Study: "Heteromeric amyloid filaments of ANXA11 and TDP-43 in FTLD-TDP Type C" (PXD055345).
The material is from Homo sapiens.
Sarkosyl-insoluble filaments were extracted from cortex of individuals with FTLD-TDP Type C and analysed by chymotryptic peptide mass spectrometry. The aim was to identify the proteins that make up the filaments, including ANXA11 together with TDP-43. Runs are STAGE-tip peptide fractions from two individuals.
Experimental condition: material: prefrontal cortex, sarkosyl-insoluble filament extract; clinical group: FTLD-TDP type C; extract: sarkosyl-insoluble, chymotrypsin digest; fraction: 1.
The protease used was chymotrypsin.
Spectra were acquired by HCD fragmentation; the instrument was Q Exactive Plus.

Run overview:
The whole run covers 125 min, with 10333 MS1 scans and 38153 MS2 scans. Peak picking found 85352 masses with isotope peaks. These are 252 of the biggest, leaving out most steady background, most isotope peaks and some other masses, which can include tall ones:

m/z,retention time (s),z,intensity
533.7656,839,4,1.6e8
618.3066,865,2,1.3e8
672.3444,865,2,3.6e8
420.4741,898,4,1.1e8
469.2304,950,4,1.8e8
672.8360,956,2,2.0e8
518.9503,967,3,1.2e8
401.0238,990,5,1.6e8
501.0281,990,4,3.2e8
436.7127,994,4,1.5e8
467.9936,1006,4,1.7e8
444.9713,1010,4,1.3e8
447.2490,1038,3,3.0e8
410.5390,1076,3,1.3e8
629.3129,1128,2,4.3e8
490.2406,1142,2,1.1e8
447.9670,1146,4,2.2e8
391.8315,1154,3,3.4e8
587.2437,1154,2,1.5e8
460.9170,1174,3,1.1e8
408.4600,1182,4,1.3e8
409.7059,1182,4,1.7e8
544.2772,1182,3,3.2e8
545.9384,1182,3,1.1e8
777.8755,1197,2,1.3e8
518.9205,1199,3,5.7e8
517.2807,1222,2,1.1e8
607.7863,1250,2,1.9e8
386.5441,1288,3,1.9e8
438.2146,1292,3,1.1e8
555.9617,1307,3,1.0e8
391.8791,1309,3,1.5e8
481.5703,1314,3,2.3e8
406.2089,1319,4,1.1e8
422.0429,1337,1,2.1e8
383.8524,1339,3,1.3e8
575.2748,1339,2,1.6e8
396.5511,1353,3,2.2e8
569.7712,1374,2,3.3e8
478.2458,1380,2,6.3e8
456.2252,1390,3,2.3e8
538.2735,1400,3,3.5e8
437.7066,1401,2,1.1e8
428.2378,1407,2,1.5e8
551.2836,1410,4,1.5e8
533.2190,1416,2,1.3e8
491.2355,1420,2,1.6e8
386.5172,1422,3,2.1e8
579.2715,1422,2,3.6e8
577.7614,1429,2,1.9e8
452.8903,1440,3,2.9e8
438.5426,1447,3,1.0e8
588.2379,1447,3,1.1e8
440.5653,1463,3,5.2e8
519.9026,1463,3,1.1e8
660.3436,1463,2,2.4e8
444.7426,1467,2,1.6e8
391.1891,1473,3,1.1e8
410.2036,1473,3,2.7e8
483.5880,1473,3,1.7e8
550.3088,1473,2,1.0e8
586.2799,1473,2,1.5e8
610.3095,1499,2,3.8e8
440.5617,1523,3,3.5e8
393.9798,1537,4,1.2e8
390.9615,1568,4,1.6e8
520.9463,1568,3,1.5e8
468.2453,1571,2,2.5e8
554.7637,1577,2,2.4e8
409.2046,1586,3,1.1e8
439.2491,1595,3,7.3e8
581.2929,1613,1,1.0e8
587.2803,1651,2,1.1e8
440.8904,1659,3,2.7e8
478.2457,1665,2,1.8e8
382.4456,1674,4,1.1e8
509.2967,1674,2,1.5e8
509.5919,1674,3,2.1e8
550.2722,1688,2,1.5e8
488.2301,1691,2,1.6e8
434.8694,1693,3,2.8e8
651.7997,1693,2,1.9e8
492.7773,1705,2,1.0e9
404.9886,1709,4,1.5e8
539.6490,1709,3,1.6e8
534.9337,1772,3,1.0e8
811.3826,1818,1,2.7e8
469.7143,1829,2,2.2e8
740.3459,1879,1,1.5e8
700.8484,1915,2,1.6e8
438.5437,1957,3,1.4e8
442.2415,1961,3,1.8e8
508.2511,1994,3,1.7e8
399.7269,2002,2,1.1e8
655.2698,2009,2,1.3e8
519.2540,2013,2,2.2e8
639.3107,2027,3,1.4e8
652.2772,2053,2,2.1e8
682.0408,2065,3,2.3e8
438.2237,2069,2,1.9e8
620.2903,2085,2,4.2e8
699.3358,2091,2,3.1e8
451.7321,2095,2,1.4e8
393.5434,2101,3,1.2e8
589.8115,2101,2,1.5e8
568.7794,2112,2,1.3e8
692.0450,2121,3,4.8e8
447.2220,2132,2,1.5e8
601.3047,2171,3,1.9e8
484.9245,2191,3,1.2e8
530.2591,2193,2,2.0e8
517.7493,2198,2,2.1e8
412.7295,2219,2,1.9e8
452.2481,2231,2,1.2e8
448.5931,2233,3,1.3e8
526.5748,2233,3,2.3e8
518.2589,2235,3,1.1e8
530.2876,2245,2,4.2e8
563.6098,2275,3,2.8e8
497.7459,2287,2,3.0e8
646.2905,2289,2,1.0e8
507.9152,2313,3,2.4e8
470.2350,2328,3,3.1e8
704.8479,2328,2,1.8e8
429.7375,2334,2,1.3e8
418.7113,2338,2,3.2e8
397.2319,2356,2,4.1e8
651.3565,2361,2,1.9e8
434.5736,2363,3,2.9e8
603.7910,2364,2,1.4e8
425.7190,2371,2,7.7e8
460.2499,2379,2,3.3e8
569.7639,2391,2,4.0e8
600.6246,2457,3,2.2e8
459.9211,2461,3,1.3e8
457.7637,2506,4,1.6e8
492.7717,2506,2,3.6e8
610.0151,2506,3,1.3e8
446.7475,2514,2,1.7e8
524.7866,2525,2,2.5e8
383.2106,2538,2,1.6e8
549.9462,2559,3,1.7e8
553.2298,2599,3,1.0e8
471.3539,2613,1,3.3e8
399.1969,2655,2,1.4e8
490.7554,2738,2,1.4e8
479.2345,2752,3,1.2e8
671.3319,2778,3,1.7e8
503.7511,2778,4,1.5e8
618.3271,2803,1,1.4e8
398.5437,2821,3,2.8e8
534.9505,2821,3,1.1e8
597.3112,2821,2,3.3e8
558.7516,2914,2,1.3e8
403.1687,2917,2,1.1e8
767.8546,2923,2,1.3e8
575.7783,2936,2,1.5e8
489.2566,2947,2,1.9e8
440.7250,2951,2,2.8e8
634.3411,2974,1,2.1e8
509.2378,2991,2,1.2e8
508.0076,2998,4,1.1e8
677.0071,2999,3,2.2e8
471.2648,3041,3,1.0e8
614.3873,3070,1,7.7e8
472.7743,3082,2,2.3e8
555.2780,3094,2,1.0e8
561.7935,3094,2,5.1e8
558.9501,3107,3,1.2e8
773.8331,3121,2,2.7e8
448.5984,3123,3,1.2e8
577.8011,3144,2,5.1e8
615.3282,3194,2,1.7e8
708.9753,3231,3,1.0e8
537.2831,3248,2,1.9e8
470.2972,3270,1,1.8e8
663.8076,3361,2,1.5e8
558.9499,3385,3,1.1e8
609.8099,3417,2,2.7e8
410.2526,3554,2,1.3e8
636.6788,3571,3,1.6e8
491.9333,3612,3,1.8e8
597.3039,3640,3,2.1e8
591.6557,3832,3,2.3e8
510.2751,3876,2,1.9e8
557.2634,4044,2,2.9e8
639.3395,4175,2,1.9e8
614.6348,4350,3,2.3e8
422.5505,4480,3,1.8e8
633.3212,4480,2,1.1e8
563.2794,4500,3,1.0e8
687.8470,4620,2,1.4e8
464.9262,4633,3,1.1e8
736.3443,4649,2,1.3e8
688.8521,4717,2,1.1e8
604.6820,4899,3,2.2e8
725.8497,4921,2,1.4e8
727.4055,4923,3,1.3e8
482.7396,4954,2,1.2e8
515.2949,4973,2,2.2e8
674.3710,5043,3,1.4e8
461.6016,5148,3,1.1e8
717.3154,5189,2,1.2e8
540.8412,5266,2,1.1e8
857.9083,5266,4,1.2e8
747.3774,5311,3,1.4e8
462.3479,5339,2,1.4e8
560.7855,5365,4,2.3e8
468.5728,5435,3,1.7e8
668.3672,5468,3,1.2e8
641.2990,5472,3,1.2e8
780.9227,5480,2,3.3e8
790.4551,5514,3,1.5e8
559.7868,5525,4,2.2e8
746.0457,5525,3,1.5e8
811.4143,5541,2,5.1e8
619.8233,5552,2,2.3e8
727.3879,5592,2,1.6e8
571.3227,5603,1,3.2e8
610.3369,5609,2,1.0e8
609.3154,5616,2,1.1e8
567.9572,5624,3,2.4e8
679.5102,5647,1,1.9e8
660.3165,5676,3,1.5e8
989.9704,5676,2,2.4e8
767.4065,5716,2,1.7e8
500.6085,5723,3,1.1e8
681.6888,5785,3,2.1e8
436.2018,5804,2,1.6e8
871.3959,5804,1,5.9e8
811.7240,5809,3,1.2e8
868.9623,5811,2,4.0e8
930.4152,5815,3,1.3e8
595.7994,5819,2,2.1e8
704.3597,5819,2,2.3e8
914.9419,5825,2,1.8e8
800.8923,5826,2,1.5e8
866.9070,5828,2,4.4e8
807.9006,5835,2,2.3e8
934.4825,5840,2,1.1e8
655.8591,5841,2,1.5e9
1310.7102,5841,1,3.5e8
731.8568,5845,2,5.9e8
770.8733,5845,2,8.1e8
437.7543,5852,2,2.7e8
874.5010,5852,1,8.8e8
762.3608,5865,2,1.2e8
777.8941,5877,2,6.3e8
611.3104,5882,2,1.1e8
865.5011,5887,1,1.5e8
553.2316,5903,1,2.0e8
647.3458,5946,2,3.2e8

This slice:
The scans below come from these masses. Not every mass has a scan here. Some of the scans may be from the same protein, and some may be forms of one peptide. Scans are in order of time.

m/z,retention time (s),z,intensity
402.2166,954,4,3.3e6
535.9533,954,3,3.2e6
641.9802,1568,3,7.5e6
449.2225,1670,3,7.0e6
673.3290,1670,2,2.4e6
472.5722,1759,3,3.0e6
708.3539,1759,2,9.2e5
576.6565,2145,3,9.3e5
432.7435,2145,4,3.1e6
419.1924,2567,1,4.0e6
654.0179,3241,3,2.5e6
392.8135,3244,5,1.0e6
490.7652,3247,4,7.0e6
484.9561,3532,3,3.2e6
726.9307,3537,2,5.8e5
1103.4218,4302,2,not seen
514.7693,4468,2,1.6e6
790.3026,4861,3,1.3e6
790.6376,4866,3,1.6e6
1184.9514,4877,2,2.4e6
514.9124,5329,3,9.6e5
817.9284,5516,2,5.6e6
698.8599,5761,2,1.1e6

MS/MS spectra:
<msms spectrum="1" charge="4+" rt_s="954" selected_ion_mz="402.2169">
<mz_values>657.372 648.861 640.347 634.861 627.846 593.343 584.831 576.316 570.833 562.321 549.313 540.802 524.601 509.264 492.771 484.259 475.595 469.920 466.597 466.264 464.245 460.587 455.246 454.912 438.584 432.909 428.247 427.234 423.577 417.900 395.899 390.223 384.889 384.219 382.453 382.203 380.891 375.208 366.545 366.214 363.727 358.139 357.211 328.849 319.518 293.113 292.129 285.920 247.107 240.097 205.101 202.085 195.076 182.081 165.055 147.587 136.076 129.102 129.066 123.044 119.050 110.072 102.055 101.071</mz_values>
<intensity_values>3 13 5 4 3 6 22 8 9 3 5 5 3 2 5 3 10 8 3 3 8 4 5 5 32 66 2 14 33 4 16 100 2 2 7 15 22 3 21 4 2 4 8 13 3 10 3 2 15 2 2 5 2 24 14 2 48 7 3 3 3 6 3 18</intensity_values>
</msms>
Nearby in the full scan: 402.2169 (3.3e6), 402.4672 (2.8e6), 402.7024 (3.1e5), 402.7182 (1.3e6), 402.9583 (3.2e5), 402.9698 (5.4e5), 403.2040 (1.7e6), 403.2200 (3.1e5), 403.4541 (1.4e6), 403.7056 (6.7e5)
Best candidate: RRKEREELAQQY [99%]
Peaks accounted for: y1 = 182.081; b5^2+ = 363.727; b6^2+ = 428.247; b7^2+ = 492.771; b7^3+ = 328.849; b8^2+ = 549.313; b8^3+ = 366.545; b9^2+ = 584.831; b9^3+ = 390.223; b10^2+ = 648.861; b10^3+ = 432.909; b11^3+ = 475.595; y2-H2O = 292.129; y2-NH3 = 293.113; b7-NH3^2+ = 484.259; b8-NH3^2+ = 540.802; b9-NH3^2+ = 576.316; b10-NH3^2+ = 640.347; imm Q = 101.071; imm E = 102.055; imm Y = 136.076

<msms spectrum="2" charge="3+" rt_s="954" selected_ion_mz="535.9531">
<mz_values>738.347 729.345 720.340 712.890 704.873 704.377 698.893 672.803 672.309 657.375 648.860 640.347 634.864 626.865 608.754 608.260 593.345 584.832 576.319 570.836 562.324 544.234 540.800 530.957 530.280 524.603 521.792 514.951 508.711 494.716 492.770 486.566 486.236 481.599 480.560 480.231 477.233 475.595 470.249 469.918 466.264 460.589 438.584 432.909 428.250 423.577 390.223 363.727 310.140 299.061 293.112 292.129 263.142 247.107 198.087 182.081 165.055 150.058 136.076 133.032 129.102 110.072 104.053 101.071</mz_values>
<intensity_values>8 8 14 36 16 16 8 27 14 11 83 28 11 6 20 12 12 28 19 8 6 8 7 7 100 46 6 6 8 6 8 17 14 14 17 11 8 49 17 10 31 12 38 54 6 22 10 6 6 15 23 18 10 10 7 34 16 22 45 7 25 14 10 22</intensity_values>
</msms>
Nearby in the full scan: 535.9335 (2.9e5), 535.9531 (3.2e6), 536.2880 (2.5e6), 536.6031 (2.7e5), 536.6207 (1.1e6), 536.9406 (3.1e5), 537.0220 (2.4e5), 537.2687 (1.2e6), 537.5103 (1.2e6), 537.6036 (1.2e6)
Same neutral mass as scan 1, in a different charge state and at about the same time. Recurring here: that scan's b5^2+, b6^2+, b7^2+, b9^2+, b10^2+ and y1.
Best candidate: RRKEREELAQQY [99%]
Peaks accounted for: y1 = 182.081; y2 = 310.140; b5^2+ = 363.727; b6^2+ = 428.250; b7^2+ = 492.770; b9^2+ = 584.832; b10^2+ = 648.860; b11^2+ = 712.890; y2-H2O = 292.129; y2-NH3 = 293.112; b8-NH3^2+ = 540.800; b9-NH3^2+ = 576.319; b10-NH3^2+ = 640.347; b11-NH3^2+ = 704.377; p-NH3^3+ = 530.280; internal-EREE = 544.234; imm Q = 101.071; imm Y = 136.076; b11-NH3^2+ iso1 = 704.873

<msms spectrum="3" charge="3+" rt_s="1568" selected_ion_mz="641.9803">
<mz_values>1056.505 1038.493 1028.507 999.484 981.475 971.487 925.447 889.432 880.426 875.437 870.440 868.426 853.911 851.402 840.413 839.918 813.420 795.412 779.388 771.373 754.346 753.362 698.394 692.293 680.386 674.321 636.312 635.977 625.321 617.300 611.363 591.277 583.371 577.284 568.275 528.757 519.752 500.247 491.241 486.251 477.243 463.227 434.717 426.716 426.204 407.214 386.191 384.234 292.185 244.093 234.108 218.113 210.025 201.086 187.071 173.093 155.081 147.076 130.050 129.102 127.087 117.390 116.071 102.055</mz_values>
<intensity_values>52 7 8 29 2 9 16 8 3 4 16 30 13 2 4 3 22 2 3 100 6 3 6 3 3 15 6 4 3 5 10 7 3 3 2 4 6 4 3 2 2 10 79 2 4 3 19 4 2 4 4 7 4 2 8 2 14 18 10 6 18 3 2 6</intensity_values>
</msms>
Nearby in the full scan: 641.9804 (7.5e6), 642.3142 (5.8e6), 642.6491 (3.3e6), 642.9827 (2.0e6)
Best candidate: AGVRGGLSDGEGPPGGRGEAQ [99%]
Peaks accounted for: y1 = 147.076; y2 = 218.113; y6 = 617.300; y7 = 674.321; y8 = 771.373; y8^2+ = 386.191; y9 = 868.426; y9^2+ = 434.717; y10 = 925.447; y10^2+ = 463.227; b4 = 384.234; b7 = 611.363; b8 = 698.394; b9 = 813.420; b9^2+ = 407.214; b10 = 870.440; b11 = 999.484; b11^2+ = 500.247; b12 = 1056.505; b12^2+ = 528.757; b13^2+ = 577.284; b19^2+ = 853.911; b20^2+ = 889.432; y1-NH3 = 130.050; y2-NH3 = 201.086; y8-H2O = 753.362; y8-NH3 = 754.346; y9-NH3 = 851.402; y9-NH3^2+ = 426.204; b8-H2O = 680.386; b9-H2O = 795.412; b10-H2O^2+ = 426.716; b11-H2O = 981.475; b11-H2O^2+ = 491.241; b12-H2O = 1038.493; b12-H2O^2+ = 519.752; b13-H2O^2+ = 568.275; b20-H2O^2+ = 880.426; a7 = 583.371; a11 = 971.487; a12 = 1028.507; p-H2O^3+ = 635.977; internal-GP-CO = 127.087; internal-GP = 155.081; internal-GE = 187.071; internal-GEG = 244.093; imm E = 102.055; p-H2O^3+ iso1 = 636.312

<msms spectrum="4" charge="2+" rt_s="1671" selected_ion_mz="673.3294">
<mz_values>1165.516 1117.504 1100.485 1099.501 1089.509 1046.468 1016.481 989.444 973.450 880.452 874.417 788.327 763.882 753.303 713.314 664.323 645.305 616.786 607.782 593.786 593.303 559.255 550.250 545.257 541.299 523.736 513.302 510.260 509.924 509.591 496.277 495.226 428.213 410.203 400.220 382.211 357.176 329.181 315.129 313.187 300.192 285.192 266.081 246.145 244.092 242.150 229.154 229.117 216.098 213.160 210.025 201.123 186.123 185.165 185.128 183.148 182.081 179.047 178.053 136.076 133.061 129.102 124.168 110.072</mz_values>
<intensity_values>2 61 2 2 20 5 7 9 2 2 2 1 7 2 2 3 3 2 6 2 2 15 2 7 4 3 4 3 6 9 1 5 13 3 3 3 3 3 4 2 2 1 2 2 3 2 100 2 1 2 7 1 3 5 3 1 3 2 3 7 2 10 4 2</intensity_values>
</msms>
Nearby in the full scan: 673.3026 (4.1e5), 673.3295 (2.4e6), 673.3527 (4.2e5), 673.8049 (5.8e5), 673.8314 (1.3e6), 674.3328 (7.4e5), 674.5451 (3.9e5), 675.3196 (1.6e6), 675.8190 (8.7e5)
Best candidate: SGGKGERMADGAPL [90%]
Peaks accounted for: y2 = 229.154; y3 = 300.192; y10 = 1016.481; b9 = 874.417; b10 = 989.444; b10^2+ = 495.226; b11 = 1046.468; b11^2+ = 523.736; b12 = 1117.504; b12^2+ = 559.255; b13^2+ = 607.782; b12-H2O = 1099.501; b12-NH3 = 1100.485; b12-H2O^2+ = 550.250; a12 = 1089.509; p-H2O^2+ = 664.323; internal-GK = 186.123; internal-ADG = 244.092; internal-ADGA = 315.129

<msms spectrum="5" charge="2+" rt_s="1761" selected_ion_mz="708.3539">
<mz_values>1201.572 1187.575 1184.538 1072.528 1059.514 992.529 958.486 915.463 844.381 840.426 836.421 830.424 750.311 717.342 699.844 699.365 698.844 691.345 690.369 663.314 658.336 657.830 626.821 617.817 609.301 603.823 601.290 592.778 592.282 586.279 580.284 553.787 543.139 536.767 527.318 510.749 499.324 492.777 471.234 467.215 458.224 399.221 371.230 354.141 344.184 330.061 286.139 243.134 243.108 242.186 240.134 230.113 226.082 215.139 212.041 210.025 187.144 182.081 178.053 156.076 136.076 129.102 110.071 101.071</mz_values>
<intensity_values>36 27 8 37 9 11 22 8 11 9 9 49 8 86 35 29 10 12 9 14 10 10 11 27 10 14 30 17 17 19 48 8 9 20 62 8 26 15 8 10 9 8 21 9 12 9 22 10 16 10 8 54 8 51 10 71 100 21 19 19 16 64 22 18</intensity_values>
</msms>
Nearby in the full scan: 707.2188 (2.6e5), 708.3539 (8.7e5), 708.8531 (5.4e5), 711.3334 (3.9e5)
Best candidate: TLENQIHRGGQY [99%]
Peaks accounted for: y1 = 182.081; y5 = 580.284; y6 = 717.342; y7 = 830.424; y8 = 958.486; y9 = 1072.528; y9^2+ = 536.767; y10 = 1201.572; y10^2+ = 601.290; y11^2+ = 657.830; b2 = 215.139; b3 = 344.184; b4 = 458.224; b5 = 586.279; b6 = 699.365; b7 = 836.421; b8 = 992.529; b10^2+ = 553.787; b11^2+ = 617.817; y8-NH3^2+ = 471.234; y10-NH3 = 1184.538; y10-H2O^2+ = 592.282; y10-NH3^2+ = 592.778; b11-NH3^2+ = 609.301; a2 = 187.144; p-NH3^2+ = 699.844; internal-NQ = 243.108; internal-LE = 243.134; imm Q = 101.071; imm H = 110.071; imm Y = 136.076; y11^2+ iso1 = 658.336

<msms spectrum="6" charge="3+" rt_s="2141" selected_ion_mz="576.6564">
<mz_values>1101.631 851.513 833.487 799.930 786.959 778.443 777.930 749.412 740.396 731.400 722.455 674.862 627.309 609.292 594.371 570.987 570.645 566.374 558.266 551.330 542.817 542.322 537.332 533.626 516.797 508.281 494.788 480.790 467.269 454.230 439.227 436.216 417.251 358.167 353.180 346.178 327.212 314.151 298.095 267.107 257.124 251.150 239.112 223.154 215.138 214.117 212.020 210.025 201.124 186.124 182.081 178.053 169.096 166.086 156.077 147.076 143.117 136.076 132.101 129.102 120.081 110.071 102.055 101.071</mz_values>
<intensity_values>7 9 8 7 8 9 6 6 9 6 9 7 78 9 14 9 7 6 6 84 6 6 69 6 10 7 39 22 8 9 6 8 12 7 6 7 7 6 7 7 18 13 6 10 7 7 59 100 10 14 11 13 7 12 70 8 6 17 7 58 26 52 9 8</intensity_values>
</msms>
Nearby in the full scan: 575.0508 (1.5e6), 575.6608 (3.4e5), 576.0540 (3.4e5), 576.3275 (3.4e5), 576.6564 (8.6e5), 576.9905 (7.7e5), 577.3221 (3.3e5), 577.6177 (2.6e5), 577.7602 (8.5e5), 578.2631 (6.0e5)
Best candidate: GLRGPIKEHLPTATTH [99%]
Peaks accounted for: y1 = 156.077; y2 = 257.124; y3 = 358.167; y6 = 627.309; y7 = 740.396; y8^2+ = 439.227; b3 = 327.212; b6 = 594.371; b7 = 722.455; b8 = 851.513; b9^2+ = 494.788; b10 = 1101.631; b10^2+ = 551.330; b15^2+ = 786.959; y2-H2O = 239.112; y6-H2O = 609.292; b8-H2O = 833.487; b8-H2O^2+ = 417.251; b10-H2O^2+ = 542.322; b10-NH3^2+ = 542.817; b15-H2O^2+ = 777.930; b15-NH3^2+ = 778.443; a2 = 143.117; a6 = 566.374; p-H2O^3+ = 570.645; p-NH3^3+ = 570.987; internal-HL-CO = 223.154; internal-HL = 251.150; internal-EH = 267.107; imm E = 102.055; imm H = 110.071

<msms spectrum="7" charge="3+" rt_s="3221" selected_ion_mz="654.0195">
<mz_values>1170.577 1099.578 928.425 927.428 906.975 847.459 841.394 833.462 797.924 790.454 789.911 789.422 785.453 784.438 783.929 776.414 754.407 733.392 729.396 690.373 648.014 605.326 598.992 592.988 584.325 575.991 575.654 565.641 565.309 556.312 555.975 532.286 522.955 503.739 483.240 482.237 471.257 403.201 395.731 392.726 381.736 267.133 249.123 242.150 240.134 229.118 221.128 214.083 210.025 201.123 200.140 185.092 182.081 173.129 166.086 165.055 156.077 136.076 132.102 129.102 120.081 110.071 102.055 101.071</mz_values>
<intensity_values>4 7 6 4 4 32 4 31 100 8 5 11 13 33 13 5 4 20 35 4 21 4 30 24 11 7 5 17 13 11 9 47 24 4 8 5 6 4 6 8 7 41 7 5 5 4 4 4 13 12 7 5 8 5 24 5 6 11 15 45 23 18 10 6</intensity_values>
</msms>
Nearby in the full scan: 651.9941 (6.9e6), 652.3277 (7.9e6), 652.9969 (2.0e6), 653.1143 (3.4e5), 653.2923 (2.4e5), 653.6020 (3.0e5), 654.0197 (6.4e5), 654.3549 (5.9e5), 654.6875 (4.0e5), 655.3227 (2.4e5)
Best candidate: ASRTKVFPGERVEHVTF [90%]
Peaks accounted for: y1 = 166.086; y2 = 267.133; y10 = 1170.577; b7 = 790.454; b7^2+ = 395.731; b13^2+ = 729.396; b14^2+ = 797.924; b15^2+ = 847.459; y2-H2O = 249.123; p-H2O^3+ = 648.014; imm E = 102.055; imm H = 110.071; imm F = 120.081

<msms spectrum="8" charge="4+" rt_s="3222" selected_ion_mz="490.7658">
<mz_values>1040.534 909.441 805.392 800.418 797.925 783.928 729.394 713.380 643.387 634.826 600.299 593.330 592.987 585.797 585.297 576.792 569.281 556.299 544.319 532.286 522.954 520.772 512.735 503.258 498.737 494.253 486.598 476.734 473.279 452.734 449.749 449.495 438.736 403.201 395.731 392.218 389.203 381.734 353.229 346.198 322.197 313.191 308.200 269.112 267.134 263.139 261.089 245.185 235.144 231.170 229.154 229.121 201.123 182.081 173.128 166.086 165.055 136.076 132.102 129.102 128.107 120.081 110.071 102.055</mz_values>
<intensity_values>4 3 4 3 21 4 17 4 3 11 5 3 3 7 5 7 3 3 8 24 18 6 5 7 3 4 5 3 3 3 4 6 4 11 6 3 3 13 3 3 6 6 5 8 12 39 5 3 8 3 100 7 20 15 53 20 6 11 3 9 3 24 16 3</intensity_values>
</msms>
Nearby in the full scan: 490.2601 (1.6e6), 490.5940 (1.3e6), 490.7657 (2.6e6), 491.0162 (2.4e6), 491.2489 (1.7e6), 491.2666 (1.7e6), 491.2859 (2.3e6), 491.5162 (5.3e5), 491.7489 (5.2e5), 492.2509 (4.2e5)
Same neutral mass as scan 7, at another charge and at about the same time. Shared peaks include that scan's b7^2+, b13^2+, b14^2+, y1 and y2.
Best candidate: ASRTKVFPGERVEHVTF [90%]
Peaks accounted for: y1 = 166.086; y2 = 267.134; y4 = 503.258; y10^2+ = 585.797; b5 = 544.319; b6 = 643.387; b6^2+ = 322.197; b7^2+ = 395.731; b13^2+ = 729.394; b13^3+ = 486.598; b14^2+ = 797.925; b14^3+ = 532.286; y10-H2O^2+ = 576.792; b6-H2O^2+ = 313.191; internal-SRTK = 473.279; imm E = 102.055; imm H = 110.071; imm F = 120.081

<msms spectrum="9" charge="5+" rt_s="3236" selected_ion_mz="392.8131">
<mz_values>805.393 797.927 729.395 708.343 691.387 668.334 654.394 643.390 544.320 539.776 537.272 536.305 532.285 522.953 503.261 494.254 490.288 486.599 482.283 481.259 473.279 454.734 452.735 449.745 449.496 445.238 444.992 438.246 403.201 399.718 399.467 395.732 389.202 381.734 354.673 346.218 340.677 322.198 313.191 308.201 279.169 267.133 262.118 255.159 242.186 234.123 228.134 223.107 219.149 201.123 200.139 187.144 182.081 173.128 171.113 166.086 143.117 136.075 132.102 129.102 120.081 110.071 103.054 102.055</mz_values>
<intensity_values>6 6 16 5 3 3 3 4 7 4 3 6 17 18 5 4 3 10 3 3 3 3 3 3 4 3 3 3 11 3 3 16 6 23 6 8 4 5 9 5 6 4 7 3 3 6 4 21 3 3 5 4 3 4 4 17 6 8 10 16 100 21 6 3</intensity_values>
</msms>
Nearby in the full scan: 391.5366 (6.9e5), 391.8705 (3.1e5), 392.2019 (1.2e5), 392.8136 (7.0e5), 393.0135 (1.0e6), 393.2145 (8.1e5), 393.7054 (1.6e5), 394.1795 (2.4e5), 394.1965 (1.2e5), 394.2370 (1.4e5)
Same neutral mass as scan 8, at another charge and at about the same time. Recurring here: scan 8's b7^2+, b13^2+, b13^3+, b14^2+, b14^3+, y1, y2 and y4.
Best candidate: ASRTKVFPGERVEHVTF [99%]
Peaks accounted for: y1 = 166.086; y2 = 267.133; y4 = 503.261; y9^2+ = 537.272; b5 = 544.320; b6 = 643.390; b6^2+ = 322.198; b7^2+ = 395.732; b13^2+ = 729.395; b13^3+ = 486.599; b14^2+ = 797.927; b14^3+ = 532.285; b6-H2O^2+ = 313.191; internal-VT-CO = 173.128; internal-VT = 201.123; internal-SRTK = 473.279; internal-PGERVE = 668.334; imm E = 102.055; imm H = 110.071; imm F = 120.081

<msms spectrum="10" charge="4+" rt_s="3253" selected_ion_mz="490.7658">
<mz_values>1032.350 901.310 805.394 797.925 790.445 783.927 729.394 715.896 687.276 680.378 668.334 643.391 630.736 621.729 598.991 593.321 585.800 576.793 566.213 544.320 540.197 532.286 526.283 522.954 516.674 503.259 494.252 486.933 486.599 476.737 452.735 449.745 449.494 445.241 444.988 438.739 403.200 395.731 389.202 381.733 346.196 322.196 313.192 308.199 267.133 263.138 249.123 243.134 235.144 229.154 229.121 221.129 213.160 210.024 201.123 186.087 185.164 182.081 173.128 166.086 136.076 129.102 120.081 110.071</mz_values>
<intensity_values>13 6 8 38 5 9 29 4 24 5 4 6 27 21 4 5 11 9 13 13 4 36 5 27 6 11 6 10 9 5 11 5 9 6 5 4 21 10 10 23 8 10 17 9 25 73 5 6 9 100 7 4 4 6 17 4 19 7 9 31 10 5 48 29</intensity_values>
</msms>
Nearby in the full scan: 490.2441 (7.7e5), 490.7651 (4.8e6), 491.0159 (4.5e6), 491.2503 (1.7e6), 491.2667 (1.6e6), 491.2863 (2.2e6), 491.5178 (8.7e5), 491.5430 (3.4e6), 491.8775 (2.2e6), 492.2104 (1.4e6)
Same precursor as scan 8. Recurring here: that scan's b13^2+, b13^3+, b14^2+, b14^3+, y1, y2, y4 and y10^2+.
Best candidate: ASRTKVFPGERVEHVTF [90%]
Peaks accounted for: y1 = 166.086; y2 = 267.133; y4 = 503.259; y10^2+ = 585.800; b5 = 544.320; b6 = 643.391; b6^2+ = 322.196; b7^2+ = 395.731; b13^2+ = 729.394; b13^3+ = 486.599; b14^2+ = 797.925; b14^3+ = 532.286; b16^3+ = 598.991; y2-H2O = 249.123; y10-H2O^2+ = 576.793; b6-H2O^2+ = 313.192; internal-PGERVE = 668.334; imm H = 110.071; imm F = 120.081; b13^3+ iso1 = 486.933

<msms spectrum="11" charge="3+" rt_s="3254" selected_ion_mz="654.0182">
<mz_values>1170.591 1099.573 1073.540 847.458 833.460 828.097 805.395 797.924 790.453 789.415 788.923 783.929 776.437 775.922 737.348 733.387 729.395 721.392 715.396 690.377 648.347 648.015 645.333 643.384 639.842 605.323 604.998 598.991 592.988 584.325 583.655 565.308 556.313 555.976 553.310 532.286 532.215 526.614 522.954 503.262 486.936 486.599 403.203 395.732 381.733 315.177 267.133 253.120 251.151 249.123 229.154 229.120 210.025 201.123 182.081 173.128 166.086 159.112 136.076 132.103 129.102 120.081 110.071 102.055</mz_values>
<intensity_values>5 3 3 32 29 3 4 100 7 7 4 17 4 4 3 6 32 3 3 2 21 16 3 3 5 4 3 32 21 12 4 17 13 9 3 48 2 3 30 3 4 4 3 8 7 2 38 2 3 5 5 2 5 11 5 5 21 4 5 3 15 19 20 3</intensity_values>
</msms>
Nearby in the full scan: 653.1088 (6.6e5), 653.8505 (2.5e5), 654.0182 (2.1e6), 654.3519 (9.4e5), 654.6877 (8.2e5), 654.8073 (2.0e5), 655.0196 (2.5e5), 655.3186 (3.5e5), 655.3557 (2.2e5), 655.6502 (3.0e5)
The same neutral mass as scan 8, in a different charge state. Shared peaks include that scan's b6, b7^2+, b13^2+, b14^2+, y1, y2 and y4.
Best candidate: ASRTKVFPGERVEHVTF [99%]
Peaks accounted for: y1 = 166.086; y2 = 267.133; y4 = 503.262; y9 = 1073.540; y10 = 1170.591; b3 = 315.177; b6 = 643.384; b7 = 790.453; b7^2+ = 395.732; b13^2+ = 729.395; b14^2+ = 797.924; b15^2+ = 847.458; y2-H2O = 249.123; b14-H2O^2+ = 788.923; b14-NH3^2+ = 789.415; p-H2O^3+ = 648.015; p-NH3^3+ = 648.347; internal-VT-CO = 173.128; internal-VT = 201.123; internal-VE = 229.120; imm E = 102.055; imm H = 110.071; imm F = 120.081

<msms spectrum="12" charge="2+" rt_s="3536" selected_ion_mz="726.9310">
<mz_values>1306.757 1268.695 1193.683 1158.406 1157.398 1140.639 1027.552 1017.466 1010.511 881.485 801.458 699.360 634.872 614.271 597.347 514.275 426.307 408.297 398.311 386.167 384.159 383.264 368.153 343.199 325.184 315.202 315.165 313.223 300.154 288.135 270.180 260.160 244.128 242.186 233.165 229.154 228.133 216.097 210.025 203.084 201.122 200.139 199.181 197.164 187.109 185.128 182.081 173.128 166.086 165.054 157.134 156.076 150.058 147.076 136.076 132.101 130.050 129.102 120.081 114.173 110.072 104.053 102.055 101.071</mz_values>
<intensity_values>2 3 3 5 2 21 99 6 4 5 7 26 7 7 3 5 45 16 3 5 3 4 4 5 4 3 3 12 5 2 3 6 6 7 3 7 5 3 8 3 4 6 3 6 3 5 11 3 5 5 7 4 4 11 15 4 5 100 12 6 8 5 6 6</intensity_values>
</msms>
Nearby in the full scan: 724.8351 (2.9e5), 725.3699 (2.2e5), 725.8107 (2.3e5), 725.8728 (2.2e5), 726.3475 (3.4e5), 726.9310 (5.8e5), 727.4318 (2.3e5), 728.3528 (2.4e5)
Best candidate: ALKLPETRGQVLQ [99%]
Peaks accounted for: y1 = 147.076; y2 = 260.160; y7 = 801.458; y9 = 1027.552; y9^2+ = 514.275; y10 = 1140.639; y11^2+ = 634.872; b2 = 185.128; b3 = 313.223; b4 = 426.307; b11^2+ = 597.347; y1-NH3 = 130.050; b4-H2O = 408.297; a2 = 157.134; a4 = 398.311; internal-QV-CO = 200.139; internal-QV = 228.133; internal-LK = 242.186; imm Q = 101.071; imm E = 102.055

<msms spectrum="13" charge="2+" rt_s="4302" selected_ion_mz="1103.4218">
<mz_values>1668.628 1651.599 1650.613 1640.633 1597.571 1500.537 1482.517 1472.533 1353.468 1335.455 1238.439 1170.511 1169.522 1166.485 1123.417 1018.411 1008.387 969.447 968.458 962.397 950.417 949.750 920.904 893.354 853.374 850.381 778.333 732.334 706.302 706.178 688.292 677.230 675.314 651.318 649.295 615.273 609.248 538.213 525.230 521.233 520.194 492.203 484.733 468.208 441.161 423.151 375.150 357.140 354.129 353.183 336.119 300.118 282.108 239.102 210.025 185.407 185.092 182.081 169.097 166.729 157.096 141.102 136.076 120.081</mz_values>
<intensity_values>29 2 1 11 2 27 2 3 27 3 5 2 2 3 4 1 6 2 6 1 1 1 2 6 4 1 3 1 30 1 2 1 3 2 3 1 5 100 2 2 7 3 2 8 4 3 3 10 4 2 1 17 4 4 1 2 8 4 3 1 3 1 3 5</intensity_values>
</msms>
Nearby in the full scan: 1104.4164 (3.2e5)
Best candidate: SRFEEEDDDDDFPAPSDGY [99%]
Peaks accounted for: y1 = 182.081; y2 = 239.102; y3 = 354.129; y4 = 441.161; y5 = 538.213; y6 = 609.248; y7 = 706.302; y8 = 853.374; b5 = 649.295; b6 = 778.333; b7 = 893.354; b8 = 1008.387; b9 = 1123.417; b10 = 1238.439; b11 = 1353.468; b11^2+ = 677.230; b12 = 1500.537; b13 = 1597.571; b14 = 1668.628; y3-H2O = 336.119; y4-H2O = 423.151; y7-H2O = 688.292; b11-H2O = 1335.455; b12-H2O = 1482.517; b14-H2O = 1650.613; b14-NH3 = 1651.599; a12 = 1472.533; a14 = 1640.633; internal-PA-CO = 141.102; internal-PS-CO = 157.096; internal-PA = 169.097; internal-PS = 185.092; internal-PSD-H2O = 282.108; internal-PSD = 300.118; internal-PAPS = 353.183; internal-PSDG = 357.140; internal-PAPSD = 468.208; internal-PAPSDG = 525.230; imm F = 120.081; imm Y = 136.076

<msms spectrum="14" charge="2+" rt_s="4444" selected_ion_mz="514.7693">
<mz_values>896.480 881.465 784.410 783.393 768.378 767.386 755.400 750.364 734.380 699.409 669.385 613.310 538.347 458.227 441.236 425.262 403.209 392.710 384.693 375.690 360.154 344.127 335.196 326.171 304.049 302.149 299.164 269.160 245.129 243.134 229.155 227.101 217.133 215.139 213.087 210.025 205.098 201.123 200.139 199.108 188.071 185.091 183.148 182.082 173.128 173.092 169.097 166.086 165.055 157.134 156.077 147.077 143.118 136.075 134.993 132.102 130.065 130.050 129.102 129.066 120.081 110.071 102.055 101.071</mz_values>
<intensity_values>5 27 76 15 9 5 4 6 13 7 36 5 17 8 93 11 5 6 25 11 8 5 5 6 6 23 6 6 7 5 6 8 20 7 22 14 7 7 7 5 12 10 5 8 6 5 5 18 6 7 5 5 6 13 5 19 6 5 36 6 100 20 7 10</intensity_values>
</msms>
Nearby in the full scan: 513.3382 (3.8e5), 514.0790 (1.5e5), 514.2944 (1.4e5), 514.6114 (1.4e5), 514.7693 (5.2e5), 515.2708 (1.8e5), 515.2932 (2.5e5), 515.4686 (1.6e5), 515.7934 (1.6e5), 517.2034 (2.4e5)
Best candidate: FPDMIRHL [99%]
Peaks accounted for: y1 = 132.102; y2 = 269.160; y3 = 425.262; y4 = 538.347; y5 = 669.385; y5^2+ = 335.196; y6 = 784.410; y6^2+ = 392.710; y7 = 881.465; y7^2+ = 441.236; b2 = 245.129; b3 = 360.154; y6-NH3 = 767.386; a2 = 217.133; internal-PD-CO = 185.091; internal-PD = 213.087; internal-PDM = 344.127; internal-PDMIR = 613.310; imm H = 110.071; imm F = 120.081

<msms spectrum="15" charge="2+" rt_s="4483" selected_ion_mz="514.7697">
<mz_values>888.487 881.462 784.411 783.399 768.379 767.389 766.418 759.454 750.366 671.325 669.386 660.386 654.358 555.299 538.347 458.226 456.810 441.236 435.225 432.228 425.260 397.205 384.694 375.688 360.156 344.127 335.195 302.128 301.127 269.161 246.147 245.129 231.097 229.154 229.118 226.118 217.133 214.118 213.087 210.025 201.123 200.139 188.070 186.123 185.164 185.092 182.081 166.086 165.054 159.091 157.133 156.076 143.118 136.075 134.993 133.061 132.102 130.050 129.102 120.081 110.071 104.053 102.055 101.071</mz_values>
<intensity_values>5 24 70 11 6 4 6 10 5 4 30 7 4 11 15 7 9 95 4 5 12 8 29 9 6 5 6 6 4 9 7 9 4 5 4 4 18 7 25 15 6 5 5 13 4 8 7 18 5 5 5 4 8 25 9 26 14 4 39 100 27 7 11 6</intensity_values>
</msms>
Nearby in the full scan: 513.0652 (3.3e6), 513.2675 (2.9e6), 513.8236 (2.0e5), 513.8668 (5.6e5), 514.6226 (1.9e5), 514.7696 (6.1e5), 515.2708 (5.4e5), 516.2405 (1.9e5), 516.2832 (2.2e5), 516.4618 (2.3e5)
The same precursor as scan 14. Recurring here: that scan's y2, y3, y4, y5, y5^2+, y6, y7 and y7^2+.
Best candidate: FPDMIRHL [99%]
Peaks accounted for: y1 = 132.102; y2 = 269.161; y3 = 425.260; y4 = 538.347; y5 = 669.386; y5^2+ = 335.195; y6 = 784.411; y7 = 881.462; y7^2+ = 441.236; b2 = 245.129; b3 = 360.156; y6-NH3 = 767.389; y7-H2O^2+ = 432.228; a2 = 217.133; internal-PD-CO = 185.092; internal-PD = 213.087; internal-PDM = 344.127; internal-PDMIRH = 750.366; imm M = 104.053; imm H = 110.071; imm F = 120.081

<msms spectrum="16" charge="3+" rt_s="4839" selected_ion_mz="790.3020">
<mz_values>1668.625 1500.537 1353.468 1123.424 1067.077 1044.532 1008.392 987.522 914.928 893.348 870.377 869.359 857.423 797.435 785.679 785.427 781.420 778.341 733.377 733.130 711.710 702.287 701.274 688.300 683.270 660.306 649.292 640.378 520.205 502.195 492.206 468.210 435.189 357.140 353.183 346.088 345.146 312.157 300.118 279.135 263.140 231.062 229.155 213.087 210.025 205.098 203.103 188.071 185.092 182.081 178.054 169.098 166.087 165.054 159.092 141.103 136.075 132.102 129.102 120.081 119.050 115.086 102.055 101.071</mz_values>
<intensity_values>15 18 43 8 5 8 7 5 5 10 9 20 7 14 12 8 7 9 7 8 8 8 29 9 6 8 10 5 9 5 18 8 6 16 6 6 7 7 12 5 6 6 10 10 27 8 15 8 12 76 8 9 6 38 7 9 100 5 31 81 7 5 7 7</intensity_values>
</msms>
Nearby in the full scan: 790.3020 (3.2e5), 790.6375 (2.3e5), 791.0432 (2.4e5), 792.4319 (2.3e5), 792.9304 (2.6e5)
Against scan 13, the neutral mass is about 163.06 Da heavier. Recurring here: scan 13's b6, b7, b8, b9, b11, b12, b14 and y1. Moved by the same mass: that scan's y5 to 701.274 (y6 here), y7 to 869.359 (y8 here).
Best candidate: SRFEEEDDDDDFPAPSDGYY [99%]
Peaks accounted for: y1 = 182.081; y2 = 345.146; y6 = 701.274; y8 = 869.359; b5 = 649.292; b6 = 778.341; b7 = 893.348; b8 = 1008.392; b9 = 1123.424; b11 = 1353.468; b12 = 1500.537; b14 = 1668.625; y6-H2O = 683.270; internal-PA-CO = 141.103; internal-PA = 169.098; internal-PS = 185.092; internal-DD = 231.062; internal-PSD = 300.118; internal-DDD = 346.088; internal-PAPS = 353.183; internal-PSDG = 357.140; internal-PAPSD = 468.210; internal-PSDGY = 520.205; imm E = 102.055; imm F = 120.081; imm Y = 136.075

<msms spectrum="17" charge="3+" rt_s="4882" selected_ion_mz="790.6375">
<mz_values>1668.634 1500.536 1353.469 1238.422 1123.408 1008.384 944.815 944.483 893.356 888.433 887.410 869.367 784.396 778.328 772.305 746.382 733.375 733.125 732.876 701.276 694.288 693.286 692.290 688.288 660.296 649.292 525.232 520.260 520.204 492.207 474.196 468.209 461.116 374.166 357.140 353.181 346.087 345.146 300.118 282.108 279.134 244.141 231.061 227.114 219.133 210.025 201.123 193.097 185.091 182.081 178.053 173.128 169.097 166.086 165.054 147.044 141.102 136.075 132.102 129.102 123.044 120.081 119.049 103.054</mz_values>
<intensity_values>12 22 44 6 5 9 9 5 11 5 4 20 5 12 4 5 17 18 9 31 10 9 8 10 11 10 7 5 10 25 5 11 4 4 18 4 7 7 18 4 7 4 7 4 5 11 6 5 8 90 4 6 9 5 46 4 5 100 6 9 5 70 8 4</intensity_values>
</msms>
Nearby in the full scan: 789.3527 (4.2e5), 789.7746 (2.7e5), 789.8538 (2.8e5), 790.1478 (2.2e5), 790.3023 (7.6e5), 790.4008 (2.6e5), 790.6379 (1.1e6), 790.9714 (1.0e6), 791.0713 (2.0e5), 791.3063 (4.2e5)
Best candidate: SRFEEEDDDDDFPAPSDGYY selected as M+1 [99%]
Peaks accounted for: y1 = 182.081; y2 = 345.146; y6 = 701.276; y7 = 772.305; y8 = 869.367; b2 = 244.141; b4 = 520.260; b5 = 649.292; b6 = 778.328; b7 = 893.356; b8 = 1008.384; b9 = 1123.408; b10 = 1238.422; b11 = 1353.469; b12 = 1500.536; b14 = 1668.634; b2-NH3 = 227.114; internal-PA-CO = 141.102; internal-PA = 169.097; internal-PS = 185.091; internal-DD = 231.061; internal-PSD-H2O = 282.108; internal-PSD = 300.118; internal-DDD = 346.087; internal-PAPS = 353.181; internal-PSDG = 357.140; internal-DDDD = 461.116; internal-PAPSD = 468.209; internal-PSDGY = 520.204; internal-PAPSDG = 525.232; imm F = 120.081; imm Y = 136.075

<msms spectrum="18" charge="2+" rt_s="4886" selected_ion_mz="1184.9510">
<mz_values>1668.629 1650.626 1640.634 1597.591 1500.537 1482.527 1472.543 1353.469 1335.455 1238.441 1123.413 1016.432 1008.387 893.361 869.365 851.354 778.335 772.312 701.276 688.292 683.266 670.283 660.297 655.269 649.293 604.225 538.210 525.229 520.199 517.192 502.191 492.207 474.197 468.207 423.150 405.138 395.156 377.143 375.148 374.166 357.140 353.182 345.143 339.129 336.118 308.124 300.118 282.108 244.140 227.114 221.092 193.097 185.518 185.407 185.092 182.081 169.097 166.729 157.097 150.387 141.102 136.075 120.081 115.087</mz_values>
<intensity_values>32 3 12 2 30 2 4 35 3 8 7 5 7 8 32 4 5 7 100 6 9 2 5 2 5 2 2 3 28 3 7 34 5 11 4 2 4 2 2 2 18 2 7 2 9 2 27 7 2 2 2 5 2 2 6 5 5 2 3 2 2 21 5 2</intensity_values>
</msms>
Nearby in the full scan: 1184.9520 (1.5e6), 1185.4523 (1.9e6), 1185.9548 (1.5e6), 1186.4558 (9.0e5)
The same neutral mass as scan 16, in a different charge state. Shared peaks include scan 16's b9, b11, b12, b14, y1, y2, y6 and y8.
Best candidate: SRFEEEDDDDDFPAPSDGYY [99%]
Peaks accounted for: y1 = 182.081; y2 = 345.143; y4 = 517.192; y5 = 604.225; y6 = 701.276; y7 = 772.312; y8 = 869.365; y9 = 1016.432; b2 = 244.140; b5 = 649.293; b6 = 778.335; b7 = 893.361; b8 = 1008.387; b9 = 1123.413; b10 = 1238.441; b11 = 1353.469; b12 = 1500.537; b13 = 1597.591; b14 = 1668.629; y6-H2O = 683.266; y8-H2O = 851.354; b2-NH3 = 227.114; b11-H2O = 1335.455; b12-H2O = 1482.527; b14-H2O = 1650.626; a12 = 1472.543; a14 = 1640.634; internal-PA-CO = 141.102; internal-PS-CO = 157.097; internal-PA = 169.097; internal-PS = 185.092; internal-GY-CO = 193.097; internal-GY = 221.092; internal-PSD-H2O = 282.108; internal-PSD = 300.118; internal-DGY = 336.118; internal-PAPS = 353.182; internal-PSDG = 357.140; internal-SDGY = 423.150; internal-PAPSD = 468.207; internal-PSDGY = 520.199; internal-PAPSDG = 525.229; imm F = 120.081; imm Y = 136.075

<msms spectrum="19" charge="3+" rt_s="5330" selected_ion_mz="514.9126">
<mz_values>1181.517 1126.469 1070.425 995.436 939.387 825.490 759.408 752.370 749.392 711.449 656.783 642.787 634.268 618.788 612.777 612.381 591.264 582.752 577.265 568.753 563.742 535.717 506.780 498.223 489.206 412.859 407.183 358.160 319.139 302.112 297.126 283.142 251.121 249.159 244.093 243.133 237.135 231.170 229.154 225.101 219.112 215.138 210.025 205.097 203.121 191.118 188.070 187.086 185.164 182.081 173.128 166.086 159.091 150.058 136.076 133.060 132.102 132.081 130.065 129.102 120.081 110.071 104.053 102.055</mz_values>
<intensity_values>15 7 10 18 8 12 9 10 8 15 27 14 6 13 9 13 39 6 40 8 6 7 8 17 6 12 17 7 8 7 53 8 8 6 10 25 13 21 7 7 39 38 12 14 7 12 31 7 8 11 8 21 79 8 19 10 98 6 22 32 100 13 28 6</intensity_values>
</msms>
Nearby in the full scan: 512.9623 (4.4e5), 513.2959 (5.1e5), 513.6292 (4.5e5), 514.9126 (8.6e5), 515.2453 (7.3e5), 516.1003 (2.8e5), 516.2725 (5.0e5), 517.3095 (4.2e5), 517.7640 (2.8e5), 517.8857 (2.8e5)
Best candidate: LEN(+0.98)GKHDEAWMVL [98%]
Peaks accounted for: y1 = 132.102; y2 = 231.170; b2 = 243.133; b3 = 358.160; b9 = 995.436; b9^2+ = 498.223; b10 = 1181.517; b10^2+ = 591.264; b11^2+ = 656.783; b10-NH3^2+ = 582.752; a2 = 215.138; imm E = 102.055; imm M = 104.053; imm H = 110.071; imm W = 159.091

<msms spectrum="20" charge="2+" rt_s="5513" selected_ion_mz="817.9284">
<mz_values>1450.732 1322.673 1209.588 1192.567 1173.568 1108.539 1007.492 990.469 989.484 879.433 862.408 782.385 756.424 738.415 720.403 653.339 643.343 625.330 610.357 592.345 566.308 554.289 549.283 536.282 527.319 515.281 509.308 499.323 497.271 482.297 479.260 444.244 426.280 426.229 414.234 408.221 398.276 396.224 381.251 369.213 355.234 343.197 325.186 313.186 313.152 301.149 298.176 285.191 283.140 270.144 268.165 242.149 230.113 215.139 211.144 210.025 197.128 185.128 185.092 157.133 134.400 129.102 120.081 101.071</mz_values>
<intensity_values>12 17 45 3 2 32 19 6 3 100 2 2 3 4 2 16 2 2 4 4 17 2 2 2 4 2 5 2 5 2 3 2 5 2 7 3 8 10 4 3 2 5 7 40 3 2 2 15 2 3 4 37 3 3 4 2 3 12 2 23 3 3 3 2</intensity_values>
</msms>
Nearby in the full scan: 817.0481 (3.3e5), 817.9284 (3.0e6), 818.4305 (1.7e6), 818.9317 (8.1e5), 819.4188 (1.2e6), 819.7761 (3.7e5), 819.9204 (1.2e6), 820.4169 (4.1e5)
Best candidate: AIGALTTQPESPRFF [99%]
Peaks accounted for: y2 = 313.152; y4 = 566.308; y5 = 653.339; y6 = 782.385; y7 = 879.433; y8 = 1007.492; y9 = 1108.539; y10 = 1209.588; y11 = 1322.673; y13 = 1450.732; b2 = 185.128; b3 = 242.149; b4 = 313.186; b6 = 527.319; b8 = 756.424; y4-NH3 = 549.283; y7-NH3 = 862.408; y8-H2O = 989.484; y8-NH3 = 990.469; y10-NH3 = 1192.567; b6-H2O = 509.308; b7-H2O = 610.357; b8-H2O = 738.415; a2 = 157.133; a4 = 285.191; a6 = 499.323; internal-SP = 185.092; internal-LT-H2O = 197.128; internal-LT = 215.139; internal-TQ = 230.113; internal-GALT = 343.197; internal-IGAL = 355.234; internal-LTTQ = 444.244; imm Q = 101.071; imm F = 120.081

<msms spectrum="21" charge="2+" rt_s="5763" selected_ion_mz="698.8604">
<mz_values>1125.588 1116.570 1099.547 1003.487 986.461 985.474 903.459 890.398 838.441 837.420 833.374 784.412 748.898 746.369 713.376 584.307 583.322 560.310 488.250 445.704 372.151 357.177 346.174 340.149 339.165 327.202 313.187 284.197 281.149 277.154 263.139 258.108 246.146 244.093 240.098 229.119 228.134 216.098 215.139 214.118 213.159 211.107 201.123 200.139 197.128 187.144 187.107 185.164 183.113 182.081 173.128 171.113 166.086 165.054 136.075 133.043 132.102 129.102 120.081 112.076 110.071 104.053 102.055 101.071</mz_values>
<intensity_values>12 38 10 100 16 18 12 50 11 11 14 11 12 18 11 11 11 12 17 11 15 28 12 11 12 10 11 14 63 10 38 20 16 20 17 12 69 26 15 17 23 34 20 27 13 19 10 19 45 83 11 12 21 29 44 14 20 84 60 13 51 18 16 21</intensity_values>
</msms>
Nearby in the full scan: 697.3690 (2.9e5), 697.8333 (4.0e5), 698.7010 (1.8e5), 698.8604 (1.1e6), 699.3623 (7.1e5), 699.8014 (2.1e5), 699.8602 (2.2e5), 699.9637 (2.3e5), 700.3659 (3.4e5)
Best candidate: SDSNKGMLGLIVY [90%]
Peaks accounted for: y1 = 182.081; y2 = 281.149; b8 = 833.374; b9 = 890.398; b9^2+ = 445.704; b10 = 1003.487; b11 = 1116.570; y2-H2O = 263.139; b10-H2O = 985.474; b10-NH3 = 986.461; b11-NH3 = 1099.547; internal-LGL = 284.197; imm M = 104.053; imm Y = 136.075

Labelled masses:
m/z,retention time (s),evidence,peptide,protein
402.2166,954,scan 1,RRKEREELAQQY,SV2A
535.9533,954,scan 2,RRKEREELAQQY,SV2A
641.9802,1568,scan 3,AGVRGGLSDGEGPPGGRGEAQ,SV2A
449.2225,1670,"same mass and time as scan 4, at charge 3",SGGKGERMADGAPL,SV2A
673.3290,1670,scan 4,SGGKGERMADGAPL,SV2A
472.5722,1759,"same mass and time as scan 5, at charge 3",TLENQIHRGGQY,SV2A
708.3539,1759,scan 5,TLENQIHRGGQY,SV2A
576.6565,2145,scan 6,GLRGPIKEHLPTATTH,SLC25A51 (or a close relative)
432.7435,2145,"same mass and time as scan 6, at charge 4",GLRGPIKEHLPTATTH,SLC25A51 (or a close relative)
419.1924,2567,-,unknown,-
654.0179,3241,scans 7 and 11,ASRTKVFPGERVEHVTF,SV2A
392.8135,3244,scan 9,ASRTKVFPGERVEHVTF,SV2A
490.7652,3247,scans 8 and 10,ASRTKVFPGERVEHVTF,SV2A
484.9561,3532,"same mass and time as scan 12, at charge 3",ALKLPETRGQVLQ,SV2A
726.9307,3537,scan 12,ALKLPETRGQVLQ,SV2A
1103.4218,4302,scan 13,SRFEEEDDDDDFPAPSDGY,SV2A
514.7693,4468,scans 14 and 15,FPDMIRHL,SV2A
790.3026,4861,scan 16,SRFEEEDDDDDFPAPSDGYY,SV2A
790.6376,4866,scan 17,SRFEEEDDDDDFPAPSDGYY selected as M+1,SV2A
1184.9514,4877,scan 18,SRFEEEDDDDDFPAPSDGYY,SV2A
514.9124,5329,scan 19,LEN(+0.98)GKHDEAWMVL,SV2A
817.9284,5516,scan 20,AIGALTTQPESPRFF,SV2A
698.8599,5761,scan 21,SDSNKGMLGLIVY,SV2A

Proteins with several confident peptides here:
- Scans 1, 2, 3, 4, 5, 7, 8, 9, 10, 11, 12, 13, 14, 15, 16, 17, 18, 19, 20 and 21: 12 peptides of Synaptic vesicle glycoprotein 2A (SV2A, Q7L0J3). These scans cover residues 47-66, 106-152, 200-212, 347-374, 468-475, 481-497, 500-511 and 730-742 of its 742 residues.